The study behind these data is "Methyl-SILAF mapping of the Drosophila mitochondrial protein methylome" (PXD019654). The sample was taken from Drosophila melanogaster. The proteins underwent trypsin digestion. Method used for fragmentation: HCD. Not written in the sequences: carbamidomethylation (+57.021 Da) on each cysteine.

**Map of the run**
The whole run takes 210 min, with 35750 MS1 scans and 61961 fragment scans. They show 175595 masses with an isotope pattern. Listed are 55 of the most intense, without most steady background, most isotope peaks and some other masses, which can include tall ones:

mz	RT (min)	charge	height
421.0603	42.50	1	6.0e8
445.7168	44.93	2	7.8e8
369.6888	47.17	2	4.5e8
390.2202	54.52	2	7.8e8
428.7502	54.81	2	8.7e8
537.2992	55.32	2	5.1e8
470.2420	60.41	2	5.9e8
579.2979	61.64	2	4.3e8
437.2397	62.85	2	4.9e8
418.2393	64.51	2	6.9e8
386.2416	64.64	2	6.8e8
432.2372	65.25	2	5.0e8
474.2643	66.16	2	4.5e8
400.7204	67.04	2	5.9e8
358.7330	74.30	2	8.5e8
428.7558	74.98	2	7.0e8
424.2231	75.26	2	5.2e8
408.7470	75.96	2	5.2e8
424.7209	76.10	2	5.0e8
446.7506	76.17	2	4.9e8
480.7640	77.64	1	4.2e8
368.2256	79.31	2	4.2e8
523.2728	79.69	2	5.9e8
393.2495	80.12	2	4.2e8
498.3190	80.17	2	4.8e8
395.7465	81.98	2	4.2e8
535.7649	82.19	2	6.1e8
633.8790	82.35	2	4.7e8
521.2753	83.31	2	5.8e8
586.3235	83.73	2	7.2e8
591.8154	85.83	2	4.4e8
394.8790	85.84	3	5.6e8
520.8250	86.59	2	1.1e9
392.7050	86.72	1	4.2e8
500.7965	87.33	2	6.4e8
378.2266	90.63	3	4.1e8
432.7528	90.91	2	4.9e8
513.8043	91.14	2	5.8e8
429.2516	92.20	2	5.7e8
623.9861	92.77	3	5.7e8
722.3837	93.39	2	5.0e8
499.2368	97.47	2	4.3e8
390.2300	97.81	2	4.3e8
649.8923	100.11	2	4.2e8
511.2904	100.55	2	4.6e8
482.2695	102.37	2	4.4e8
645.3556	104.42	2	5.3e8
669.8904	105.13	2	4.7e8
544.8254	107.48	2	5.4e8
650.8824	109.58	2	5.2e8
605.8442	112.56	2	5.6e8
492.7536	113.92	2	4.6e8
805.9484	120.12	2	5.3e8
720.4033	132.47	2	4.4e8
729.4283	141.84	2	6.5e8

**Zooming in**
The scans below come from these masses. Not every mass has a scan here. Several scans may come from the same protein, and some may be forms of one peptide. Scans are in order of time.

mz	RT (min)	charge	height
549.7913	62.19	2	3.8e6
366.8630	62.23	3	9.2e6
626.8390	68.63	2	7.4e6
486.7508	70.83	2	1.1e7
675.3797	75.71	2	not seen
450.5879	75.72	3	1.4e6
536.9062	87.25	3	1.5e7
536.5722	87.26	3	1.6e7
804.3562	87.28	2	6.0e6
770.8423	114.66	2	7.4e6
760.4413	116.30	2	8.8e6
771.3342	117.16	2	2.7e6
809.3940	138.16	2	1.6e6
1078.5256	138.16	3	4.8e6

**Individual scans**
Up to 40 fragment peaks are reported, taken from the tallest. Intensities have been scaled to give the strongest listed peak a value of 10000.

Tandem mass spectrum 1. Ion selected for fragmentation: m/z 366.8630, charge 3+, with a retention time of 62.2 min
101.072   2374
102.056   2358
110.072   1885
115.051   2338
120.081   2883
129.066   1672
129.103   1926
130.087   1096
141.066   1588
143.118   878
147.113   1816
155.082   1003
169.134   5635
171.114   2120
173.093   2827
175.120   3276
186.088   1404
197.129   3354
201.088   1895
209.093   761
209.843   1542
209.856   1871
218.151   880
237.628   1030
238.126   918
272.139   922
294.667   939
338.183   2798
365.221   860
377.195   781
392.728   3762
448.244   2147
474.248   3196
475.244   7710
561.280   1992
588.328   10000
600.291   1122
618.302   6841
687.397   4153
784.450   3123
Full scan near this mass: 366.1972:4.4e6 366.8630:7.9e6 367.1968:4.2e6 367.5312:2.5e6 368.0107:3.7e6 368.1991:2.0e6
Potential peptides:
* GGAEPVIHYR [99%]
Source protein: Probable cytochrome P450 12c1, mitochondrial (Cyp12c1, Q9VVR9)
Fragment annotation:
101.072   2374 (int(GA-CO))
102.056   2358 (imm. E)
110.072   1885 (imm. H)
115.051   2338 (b2)
120.081   2883 (unknown)
129.066   1672 (int(GA))
129.103   1926 (unknown)
130.087   1096 (unknown)
141.066   1588 (unknown)
143.118   878 (unknown)
147.113   1816 (unknown)
155.082   1003 (unknown)
169.134   5635 (int(PV-CO))
171.114   2120 (unknown)
173.093   2827 (int(AE-CO))
175.120   3276 (y1)
186.088   1404 (b3)
197.129   3354 (int(PV))
201.088   1895 (int(AE))
209.093   761 (unknown)
209.843   1542 (unknown)
209.856   1871 (unknown)
218.151   880 (unknown)
237.628   1030 (unknown)
238.126   918 (y3^2)
272.139   922 (unknown)
294.667   939 (y4^2)
338.183   2798 (y2)
365.221   860 (unknown)
377.195   781 (unknown)
392.728   3762 (y6^2)
448.244   2147 (y7-H2O^2)
474.248   3196 (unknown)
475.244   7710 (y3)
561.280   1992 (unknown)
588.328   10000 (y4)
600.291   1122 (unknown)
618.302   6841 (unknown)
687.397   4153 (y5)
784.450   3123 (y6)

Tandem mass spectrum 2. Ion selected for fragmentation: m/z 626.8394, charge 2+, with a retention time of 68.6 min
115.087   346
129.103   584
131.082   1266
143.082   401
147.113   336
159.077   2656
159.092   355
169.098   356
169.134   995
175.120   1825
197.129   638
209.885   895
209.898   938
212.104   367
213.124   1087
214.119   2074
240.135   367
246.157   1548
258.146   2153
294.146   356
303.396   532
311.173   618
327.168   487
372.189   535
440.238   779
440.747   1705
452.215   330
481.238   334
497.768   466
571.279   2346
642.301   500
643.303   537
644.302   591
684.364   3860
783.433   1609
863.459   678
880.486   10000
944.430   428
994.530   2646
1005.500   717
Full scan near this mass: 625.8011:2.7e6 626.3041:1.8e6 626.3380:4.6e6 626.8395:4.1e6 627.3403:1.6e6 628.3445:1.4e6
Potential peptides:
* SAVNPVLMQHR via the M+1 peak [99%]
Source protein: Probable cytochrome P450 12c1, mitochondrial (Cyp12c1, Q9VVR9)
Fragment annotation:
115.087   346 (unknown)
129.103   584 (unknown)
131.082   1266 (a2)
143.082   401 (unknown)
147.113   336 (unknown)
159.077   2656 (b2)
159.092   355 (unknown)
169.098   356 (unknown)
169.134   995 (int(PV-CO))
175.120   1825 (y1)
197.129   638 (int(PV))
209.885   895 (unknown)
209.898   938 (unknown)
212.104   367 (int(NP))
213.124   1087 (unknown)
214.119   2074 (int(VN))
240.135   367 (b3-H2O)
246.157   1548 (unknown)
258.146   2153 (b3)
294.146   356 (unknown)
303.396   532 (unknown)
311.173   618 (int(VNP))
327.168   487 (unknown)
372.189   535 (b4)
440.238   779 (y3)
440.747   1705 (y7^2)
452.215   330 (b5-NH3)
481.238   334 (unknown)
497.768   466 (y8^2)
571.279   2346 (y4)
642.301   500 (unknown)
643.303   537 (unknown)
644.302   591 (unknown)
684.364   3860 (y5)
783.433   1609 (y6)
863.459   678 (y7-NH3)
880.486   10000 (y7)
944.430   428 (unknown)
994.530   2646 (y8)
1005.500   717 (unknown)

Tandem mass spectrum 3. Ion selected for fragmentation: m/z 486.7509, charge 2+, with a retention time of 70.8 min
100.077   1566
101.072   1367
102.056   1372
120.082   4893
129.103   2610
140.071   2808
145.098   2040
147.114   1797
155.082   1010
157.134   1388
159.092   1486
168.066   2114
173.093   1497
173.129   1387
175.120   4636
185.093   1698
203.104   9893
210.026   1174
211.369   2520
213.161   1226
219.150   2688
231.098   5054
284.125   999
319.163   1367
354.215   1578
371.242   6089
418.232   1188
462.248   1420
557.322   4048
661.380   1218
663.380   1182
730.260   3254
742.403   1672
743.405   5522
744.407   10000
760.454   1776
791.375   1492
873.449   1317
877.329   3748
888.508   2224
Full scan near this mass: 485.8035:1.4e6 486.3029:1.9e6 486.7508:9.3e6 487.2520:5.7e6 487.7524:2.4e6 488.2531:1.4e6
Potential peptides:
* TEGQWPVR [98%]
Source protein: Probable cytochrome P450 12c1, mitochondrial (Cyp12c1, Q9VVR9)
Fragment annotation:
100.077   1566 (unknown)
101.072   1367 (imm. Q)
102.056   1372 (imm. E)
120.082   4893 (unknown)
129.103   2610 (unknown)
140.071   2808 (unknown)
145.098   2040 (unknown)
147.114   1797 (unknown)
155.082   1010 (unknown)
157.134   1388 (unknown)
159.092   1486 (imm. W)
168.066   2114 (unknown)
173.093   1497 (unknown)
173.129   1387 (unknown)
175.120   4636 (y1)
185.093   1698 (unknown)
203.104   9893 (a2)
210.026   1174 (unknown)
211.369   2520 (unknown)
213.161   1226 (unknown)
219.150   2688 (unknown)
231.098   5054 (b2)
284.125   999 (unknown)
319.163   1367 (unknown)
354.215   1578 (y3-NH3)
371.242   6089 (y3)
418.232   1188 (unknown)
462.248   1420 (unknown)
557.322   4048 (y4)
661.380   1218 (unknown)
663.380   1182 (unknown)
730.260   3254 (unknown)
742.403   1672 (y6)
743.405   5522 (unknown)
744.407   10000 (unknown)
760.454   1776 (unknown)
791.375   1492 (unknown)
873.449   1317 (unknown)
877.329   3748 (unknown)
888.508   2224 (unknown)

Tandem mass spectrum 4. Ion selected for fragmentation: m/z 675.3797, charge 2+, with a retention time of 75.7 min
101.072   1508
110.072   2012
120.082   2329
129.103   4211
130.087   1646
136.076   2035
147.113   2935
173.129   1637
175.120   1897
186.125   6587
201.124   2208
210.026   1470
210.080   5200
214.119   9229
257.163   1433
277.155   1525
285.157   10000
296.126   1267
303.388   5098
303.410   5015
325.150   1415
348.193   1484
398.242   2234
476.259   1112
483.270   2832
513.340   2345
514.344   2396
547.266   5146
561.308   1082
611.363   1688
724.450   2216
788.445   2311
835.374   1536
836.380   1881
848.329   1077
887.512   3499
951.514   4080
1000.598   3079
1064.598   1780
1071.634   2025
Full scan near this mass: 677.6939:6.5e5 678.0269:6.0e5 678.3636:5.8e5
Potential peptides:
* NVAIYLKPM[Oxidation]QR via the M+1 peak [98%]
Source protein: Probable cytochrome P450 12c1, mitochondrial (Cyp12c1, Q9VVR9)
Fragment annotation:
101.072   1508 (imm. Q)
110.072   2012 (unknown)
120.082   2329 (unknown)
129.103   4211 (unknown)
130.087   1646 (unknown)
136.076   2035 (imm. Y)
147.113   2935 (unknown)
173.129   1637 (unknown)
175.120   1897 (y1)
186.125   6587 (a2)
201.124   2208 (unknown)
210.026   1470 (unknown)
210.080   5200 (unknown)
214.119   9229 (b2)
257.163   1433 (a3)
277.155   1525 (int(IY))
285.157   10000 (b3)
296.126   1267 (unknown)
303.388   5098 (unknown)
303.410   5015 (unknown)
325.150   1415 (unknown)
348.193   1484 (int(AIY))
398.242   2234 (b4)
476.259   1112 (y7^2)
483.270   2832 (y4-CH4SO)
513.340   2345 (unknown)
514.344   2396 (unknown)
547.266   5146 (y4)
561.308   1082 (b5)
611.363   1688 (y5-CH4SO)
724.450   2216 (y6-CH4SO)
788.445   2311 (y6)
835.374   1536 (unknown)
836.380   1881 (unknown)
848.329   1077 (unknown)
887.512   3499 (y7-CH4SO)
951.514   4080 (y7)
1000.598   3079 (y8-CH4SO)
1064.598   1780 (y8)
1071.634   2025 (y9-CH4SO)

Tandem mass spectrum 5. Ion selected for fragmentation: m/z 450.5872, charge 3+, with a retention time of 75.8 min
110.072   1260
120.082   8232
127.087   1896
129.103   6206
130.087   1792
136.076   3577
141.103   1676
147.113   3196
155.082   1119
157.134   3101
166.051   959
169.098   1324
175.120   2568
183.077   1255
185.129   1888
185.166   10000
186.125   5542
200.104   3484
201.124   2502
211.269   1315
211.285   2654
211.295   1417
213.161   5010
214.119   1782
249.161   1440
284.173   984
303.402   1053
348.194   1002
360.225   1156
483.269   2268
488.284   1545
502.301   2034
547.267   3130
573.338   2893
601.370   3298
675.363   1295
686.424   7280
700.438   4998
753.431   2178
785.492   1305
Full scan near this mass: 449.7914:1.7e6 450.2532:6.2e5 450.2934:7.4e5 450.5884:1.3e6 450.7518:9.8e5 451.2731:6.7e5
Potential peptides:
* NVAIYLKPM[Oxidation]QR via the M+1 peak [55%]
* something else [45%]
Source protein: Probable cytochrome P450 12c1, mitochondrial (Cyp12c1, Q9VVR9), if the peptide is right
Fragment annotation:
110.072   1260 (unknown)
120.082   8232 (unknown)
127.087   1896 (unknown)
129.103   6206 (unknown)
130.087   1792 (unknown)
136.076   3577 (imm. Y)
141.103   1676 (unknown)
147.113   3196 (unknown)
155.082   1119 (unknown)
157.134   3101 (unknown)
166.051   959 (unknown)
169.098   1324 (unknown)
175.120   2568 (y1)
183.077   1255 (unknown)
185.129   1888 (unknown)
185.166   10000 (unknown)
186.125   5542 (a2)
200.104   3484 (unknown)
201.124   2502 (unknown)
211.269   1315 (unknown)
211.285   2654 (unknown)
211.295   1417 (unknown)
213.161   5010 (unknown)
214.119   1782 (b2)
249.161   1440 (unknown)
284.173   984 (unknown)
303.402   1053 (unknown)
348.194   1002 (unknown)
360.225   1156 (unknown)
483.269   2268 (y4-CH4SO)
488.284   1545 (unknown)
502.301   2034 (unknown)
547.267   3130 (y4)
573.338   2893 (unknown)
601.370   3298 (unknown)
675.363   1295 (y5)
686.424   7280 (unknown)
700.438   4998 (unknown)
753.431   2178 (unknown)
785.492   1305 (unknown)

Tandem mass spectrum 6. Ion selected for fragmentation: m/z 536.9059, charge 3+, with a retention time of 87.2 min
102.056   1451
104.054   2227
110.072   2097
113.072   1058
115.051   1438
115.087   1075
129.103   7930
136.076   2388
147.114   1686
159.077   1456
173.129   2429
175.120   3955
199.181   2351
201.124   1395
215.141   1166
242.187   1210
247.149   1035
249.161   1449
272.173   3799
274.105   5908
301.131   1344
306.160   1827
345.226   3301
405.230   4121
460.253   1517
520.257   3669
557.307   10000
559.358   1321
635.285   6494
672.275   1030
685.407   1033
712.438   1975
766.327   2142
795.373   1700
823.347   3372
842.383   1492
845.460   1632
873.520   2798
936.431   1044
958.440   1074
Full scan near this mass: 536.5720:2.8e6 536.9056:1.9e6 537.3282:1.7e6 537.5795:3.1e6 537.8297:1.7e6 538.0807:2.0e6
Potential peptides:
* GGEYHQLGMDDVMR via the M+1 peak [99%]
Source protein: Probable cytochrome P450 12c1, mitochondrial (Cyp12c1, Q9VVR9)
Fragment annotation:
102.056   1451 (imm. E)
104.054   2227 (imm. M)
110.072   2097 (imm. H)
113.072   1058 (unknown)
115.051   1438 (b2)
115.087   1075 (unknown)
129.103   7930 (unknown)
136.076   2388 (imm. Y)
147.114   1686 (unknown)
159.077   1456 (unknown)
173.129   2429 (unknown)
175.120   3955 (y1)
199.181   2351 (unknown)
201.124   1395 (unknown)
215.141   1166 (unknown)
242.187   1210 (unknown)
247.149   1035 (unknown)
249.161   1449 (unknown)
272.173   3799 (unknown)
274.105   5908 (unknown)
301.131   1344 (unknown)
306.160   1827 (y2)
345.226   3301 (unknown)
405.230   4121 (y3)
460.253   1517 (unknown)
520.257   3669 (y4)
557.307   10000 (unknown)
559.358   1321 (unknown)
635.285   6494 (y5)
672.275   1030 (b6)
685.407   1033 (unknown)
712.438   1975 (unknown)
766.327   2142 (y6)
795.373   1700 (unknown)
823.347   3372 (y7)
842.383   1492 (b8)
845.460   1632 (unknown)
873.520   2798 (unknown)
936.431   1044 (y8)
958.440   1074 (unknown)

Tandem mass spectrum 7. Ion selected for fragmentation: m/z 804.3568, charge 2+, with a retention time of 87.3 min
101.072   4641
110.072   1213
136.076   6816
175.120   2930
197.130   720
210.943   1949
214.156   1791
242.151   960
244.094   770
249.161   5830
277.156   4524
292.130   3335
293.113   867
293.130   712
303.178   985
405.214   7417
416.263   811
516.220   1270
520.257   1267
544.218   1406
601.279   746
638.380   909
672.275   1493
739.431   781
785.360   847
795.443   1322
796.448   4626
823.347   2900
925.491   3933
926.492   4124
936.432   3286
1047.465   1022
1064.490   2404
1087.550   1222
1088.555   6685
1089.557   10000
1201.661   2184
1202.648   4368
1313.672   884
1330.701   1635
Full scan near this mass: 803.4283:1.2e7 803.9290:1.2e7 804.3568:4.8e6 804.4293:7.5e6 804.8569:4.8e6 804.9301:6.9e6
Potential peptides:
* GGEYHQLGMDDVMR [99%]
Source protein: Probable cytochrome P450 12c1, mitochondrial (Cyp12c1, Q9VVR9)
Fragment annotation:
101.072   4641 (imm. Q)
110.072   1213 (imm. H)
136.076   6816 (imm. Y)
175.120   2930 (y1)
197.130   720 (unknown)
210.943   1949 (unknown)
214.156   1791 (unknown)
242.151   960 (unknown)
244.094   770 (b3)
249.161   5830 (unknown)
277.156   4524 (unknown)
292.130   3335 (unknown)
293.113   867 (unknown)
293.130   712 (unknown)
303.178   985 (unknown)
405.214   7417 (unknown)
416.263   811 (unknown)
516.220   1270 (a5)
520.257   1267 (y4)
544.218   1406 (b5)
601.279   746 (y10^2)
638.380   909 (unknown)
672.275   1493 (b6)
739.431   781 (unknown)
785.360   847 (b7)
795.443   1322 (unknown)
796.448   4626 (unknown)
823.347   2900 (y7)
925.491   3933 (unknown)
926.492   4124 (unknown)
936.432   3286 (y8)
1047.465   1022 (y9-NH3)
1064.490   2404 (y9)
1087.550   1222 (unknown)
1088.555   6685 (unknown)
1089.557   10000 (unknown)
1201.661   2184 (unknown)
1202.648   4368 (unknown)
1313.672   884 (unknown)
1330.701   1635 (unknown)

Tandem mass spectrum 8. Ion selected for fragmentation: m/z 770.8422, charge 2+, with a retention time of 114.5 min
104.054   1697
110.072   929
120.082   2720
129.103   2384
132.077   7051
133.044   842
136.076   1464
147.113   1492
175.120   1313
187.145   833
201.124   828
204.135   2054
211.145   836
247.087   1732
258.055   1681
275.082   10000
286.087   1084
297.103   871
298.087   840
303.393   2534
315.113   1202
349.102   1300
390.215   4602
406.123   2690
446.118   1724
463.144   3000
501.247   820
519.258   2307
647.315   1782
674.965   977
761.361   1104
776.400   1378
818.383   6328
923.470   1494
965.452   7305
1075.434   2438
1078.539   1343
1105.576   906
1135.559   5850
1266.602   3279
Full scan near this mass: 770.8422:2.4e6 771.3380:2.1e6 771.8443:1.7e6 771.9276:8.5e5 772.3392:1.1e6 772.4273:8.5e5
Potential peptides:
* NCMGLFGNGAEWGK [99%]
Source protein: Probable cytochrome P450 12c1, mitochondrial (Cyp12c1, Q9VVR9)
Fragment annotation:
104.054   1697 (imm. M)
110.072   929 (unknown)
120.082   2720 (imm. F)
129.103   2384 (y1-H2O)
132.077   7051 (unknown)
133.044   842 (imm. C(cam))
136.076   1464 (unknown)
147.113   1492 (y1)
175.120   1313 (unknown)
187.145   833 (unknown)
201.124   828 (unknown)
204.135   2054 (y2)
211.145   836 (unknown)
247.087   1732 (a2)
258.055   1681 (b2-NH3)
275.082   10000 (b2)
286.087   1084 (unknown)
297.103   871 (unknown)
298.087   840 (unknown)
303.393   2534 (unknown)
315.113   1202 (unknown)
349.102   1300 (int(CMG))
390.215   4602 (y3)
406.123   2690 (b3)
446.118   1724 (b4-NH3)
463.144   3000 (b4)
501.247   820 (y4-H2O)
519.258   2307 (y4)
647.315   1782 (y6)
674.965   977 (unknown)
761.361   1104 (y7)
776.400   1378 (unknown)
818.383   6328 (y8)
923.470   1494 (unknown)
965.452   7305 (y9)
1075.434   2438 (unknown)
1078.539   1343 (y10)
1105.576   906 (unknown)
1135.559   5850 (y11)
1266.602   3279 (y12)

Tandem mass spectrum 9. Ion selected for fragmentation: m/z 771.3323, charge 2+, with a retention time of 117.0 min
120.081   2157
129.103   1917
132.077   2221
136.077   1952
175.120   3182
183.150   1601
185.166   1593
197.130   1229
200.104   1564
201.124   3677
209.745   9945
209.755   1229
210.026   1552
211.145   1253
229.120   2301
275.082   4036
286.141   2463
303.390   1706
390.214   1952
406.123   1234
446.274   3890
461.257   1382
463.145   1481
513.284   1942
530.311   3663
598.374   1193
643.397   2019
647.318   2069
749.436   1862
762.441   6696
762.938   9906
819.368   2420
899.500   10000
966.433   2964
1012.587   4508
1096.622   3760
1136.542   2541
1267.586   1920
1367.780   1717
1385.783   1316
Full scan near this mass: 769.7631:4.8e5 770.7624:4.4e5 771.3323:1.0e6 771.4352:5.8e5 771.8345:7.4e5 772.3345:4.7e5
Relative to scan 8, the neutral mass is about 0.98 Da heavier. The peaks in common include scan 8's b2, b3, b4, y3 and y6. Moved by the same mass: that scan's y8 to 819.368, y9 to 966.433, y11 to 1136.542, y12 to 1267.586.
Potential peptides:
* NCMGLFGN[Deamidated]GAEWGK [95%]
Source protein: Probable cytochrome P450 12c1, mitochondrial (Cyp12c1, Q9VVR9)
Fragment annotation:
120.081   2157 (imm. F)
129.103   1917 (y1-H2O)
132.077   2221 (unknown)
136.077   1952 (unknown)
175.120   3182 (unknown)
183.150   1601 (unknown)
185.166   1593 (unknown)
197.130   1229 (unknown)
200.104   1564 (unknown)
201.124   3677 (unknown)
209.745   9945 (unknown)
209.755   1229 (unknown)
210.026   1552 (unknown)
211.145   1253 (unknown)
229.120   2301 (unknown)
275.082   4036 (b2)
286.141   2463 (unknown)
303.390   1706 (unknown)
390.214   1952 (y3)
406.123   1234 (b3)
446.274   3890 (unknown)
461.257   1382 (unknown)
463.145   1481 (b4)
513.284   1942 (unknown)
530.311   3663 (unknown)
598.374   1193 (unknown)
643.397   2019 (unknown)
647.318   2069 (y6)
749.436   1862 (unknown)
762.441   6696 (unknown)
762.938   9906 (unknown)
819.368   2420 (y8)
899.500   10000 (unknown)
966.433   2964 (y9)
1012.587   4508 (unknown)
1096.622   3760 (unknown)
1136.542   2541 (y11)
1267.586   1920 (y12)
1367.780   1717 (unknown)
1385.783   1316 (unknown)

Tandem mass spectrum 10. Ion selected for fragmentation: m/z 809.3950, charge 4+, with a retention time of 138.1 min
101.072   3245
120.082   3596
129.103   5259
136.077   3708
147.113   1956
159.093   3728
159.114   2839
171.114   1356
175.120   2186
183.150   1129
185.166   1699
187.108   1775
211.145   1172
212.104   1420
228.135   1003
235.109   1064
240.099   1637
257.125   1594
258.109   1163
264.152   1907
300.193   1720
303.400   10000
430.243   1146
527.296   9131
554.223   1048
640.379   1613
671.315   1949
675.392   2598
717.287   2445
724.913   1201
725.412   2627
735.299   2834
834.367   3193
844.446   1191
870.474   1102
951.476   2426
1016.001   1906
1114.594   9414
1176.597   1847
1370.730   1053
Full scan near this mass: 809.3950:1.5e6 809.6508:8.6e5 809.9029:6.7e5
Potential peptides:
* NPDASSYVQQLESEWEGAKPFTELPGPTR via the M+1 peak [90%]
Source protein: Probable cytochrome P450 12c1, mitochondrial (Cyp12c1, Q9VVR9)
Fragment annotation:
101.072   3245 (imm. Q)
120.082   3596 (imm. F)
129.103   5259 (unknown)
136.077   3708 (imm. Y)
147.113   1956 (unknown)
159.093   3728 (imm. W)
159.114   2839 (unknown)
171.114   1356 (unknown)
175.120   2186 (y1)
183.150   1129 (int(LP-CO))
185.166   1699 (unknown)
187.108   1775 (unknown)
211.145   1172 (int(LP))
212.104   1420 (b2)
228.135   1003 (int(VQ))
235.109   1064 (unknown)
240.099   1637 (int(EGA-H2O))
257.125   1594 (int(QQ))
258.109   1163 (int(EGA))
264.152   1907 (y5^2)
300.193   1720 (unknown)
303.400   10000 (unknown)
430.243   1146 (y4)
527.296   9131 (y5)
554.223   1048 (b6-H2O)
640.379   1613 (y6)
671.315   1949 (unknown)
675.392   2598 (unknown)
717.287   2445 (b7-H2O)
724.913   1201 (unknown)
725.412   2627 (unknown)
735.299   2834 (b7)
834.367   3193 (b8)
844.446   1191 (unknown)
870.474   1102 (y8)
951.476   2426 (y17^2)
1016.001   1906 (y18^2)
1114.594   9414 (y10)
1176.597   1847 (unknown)
1370.730   1053 (unknown)

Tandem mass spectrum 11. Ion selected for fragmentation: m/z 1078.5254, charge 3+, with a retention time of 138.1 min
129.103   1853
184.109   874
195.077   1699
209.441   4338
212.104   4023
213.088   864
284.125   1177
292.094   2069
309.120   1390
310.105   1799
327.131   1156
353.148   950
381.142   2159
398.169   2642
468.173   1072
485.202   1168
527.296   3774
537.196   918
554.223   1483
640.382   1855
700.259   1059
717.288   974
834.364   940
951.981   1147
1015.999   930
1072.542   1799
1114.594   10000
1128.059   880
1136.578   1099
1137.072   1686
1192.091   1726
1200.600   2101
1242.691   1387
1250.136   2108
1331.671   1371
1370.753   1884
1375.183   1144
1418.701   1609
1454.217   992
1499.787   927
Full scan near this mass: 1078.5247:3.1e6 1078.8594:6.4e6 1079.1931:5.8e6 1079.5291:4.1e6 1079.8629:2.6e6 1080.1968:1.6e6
Potential peptides:
* NPDASSYVQQLESEWEGAKPFTELPGPTR [99%]
Source protein: Probable cytochrome P450 12c1, mitochondrial (Cyp12c1, Q9VVR9)
Fragment annotation:
129.103   1853 (unknown)
184.109   874 (a2)
195.077   1699 (b2-NH3)
209.441   4338 (unknown)
212.104   4023 (b2)
213.088   864 (int(PD))
284.125   1177 (int(PDA))
292.094   2069 (unknown)
309.120   1390 (b3-H2O)
310.105   1799 (b3-NH3)
327.131   1156 (b3)
353.148   950 (unknown)
381.142   2159 (b4-NH3)
398.169   2642 (b4)
468.173   1072 (b5-NH3)
485.202   1168 (b5)
527.296   3774 (y5)
537.196   918 (unknown)
554.223   1483 (b6-H2O)
640.382   1855 (y6)
700.259   1059 (unknown)
717.288   974 (b7-H2O)
834.364   940 (b8)
951.981   1147 (unknown)
1015.999   930 (y18^2)
1072.542   1799 (y19^2)
1114.594   10000 (y10)
1128.059   880 (y20-NH3^2)
1136.578   1099 (y20^2)
1137.072   1686 (y20^2 13C)
1192.091   1726 (y21-NH3^2)
1200.600   2101 (y21^2)
1242.691   1387 (y11)
1250.136   2108 (y22^2)
1331.671   1371 (y23^2)
1370.753   1884 (y13)
1375.183   1144 (y24^2)
1418.701   1609 (y25^2)
1454.217   992 (y26^2)
1499.787   927 (y14)

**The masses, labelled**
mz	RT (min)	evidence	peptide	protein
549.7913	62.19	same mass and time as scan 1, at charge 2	GGAEPVIHYR	Cyp12c1
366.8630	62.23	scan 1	GGAEPVIHYR	Cyp12c1
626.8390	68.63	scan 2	SAVNPVLMQHR via the M+1 peak	Cyp12c1
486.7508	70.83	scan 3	TEGQWPVR	Cyp12c1
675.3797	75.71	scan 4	NVAIYLKPM[Oxidation]QR via the M+1 peak	Cyp12c1
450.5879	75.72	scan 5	NVAIYLKPM[Oxidation]QR via the M+1 peak (uncertain)	Cyp12c1, if the peptide is right
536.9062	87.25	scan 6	GGEYHQLGMDDVMR via the M+1 peak	Cyp12c1
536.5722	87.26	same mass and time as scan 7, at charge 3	GGEYHQLGMDDVMR	Cyp12c1
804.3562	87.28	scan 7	GGEYHQLGMDDVMR	Cyp12c1
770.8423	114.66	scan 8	NCMGLFGNGAEWGK	Cyp12c1
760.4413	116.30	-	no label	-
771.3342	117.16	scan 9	NCMGLFGN[Deamidated]GAEWGK	Cyp12c1
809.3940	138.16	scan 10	NPDASSYVQQLESEWEGAKPFTELPGPTR via the M+1 peak	Cyp12c1
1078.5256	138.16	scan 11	NPDASSYVQQLESEWEGAKPFTELPGPTR	Cyp12c1

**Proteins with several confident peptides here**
- Scans 1, 2, 3, 4, 6, 7, 8, 9, 10 and 11: 7 peptides of Probable cytochrome P450 12c1, mitochondrial (Cyp12c1, Q9VVR9). These scans cover residues 21-49, 59-72, 108-125, 135-148 and 151-172 of its 524 residues. Scan 5 may belong here too.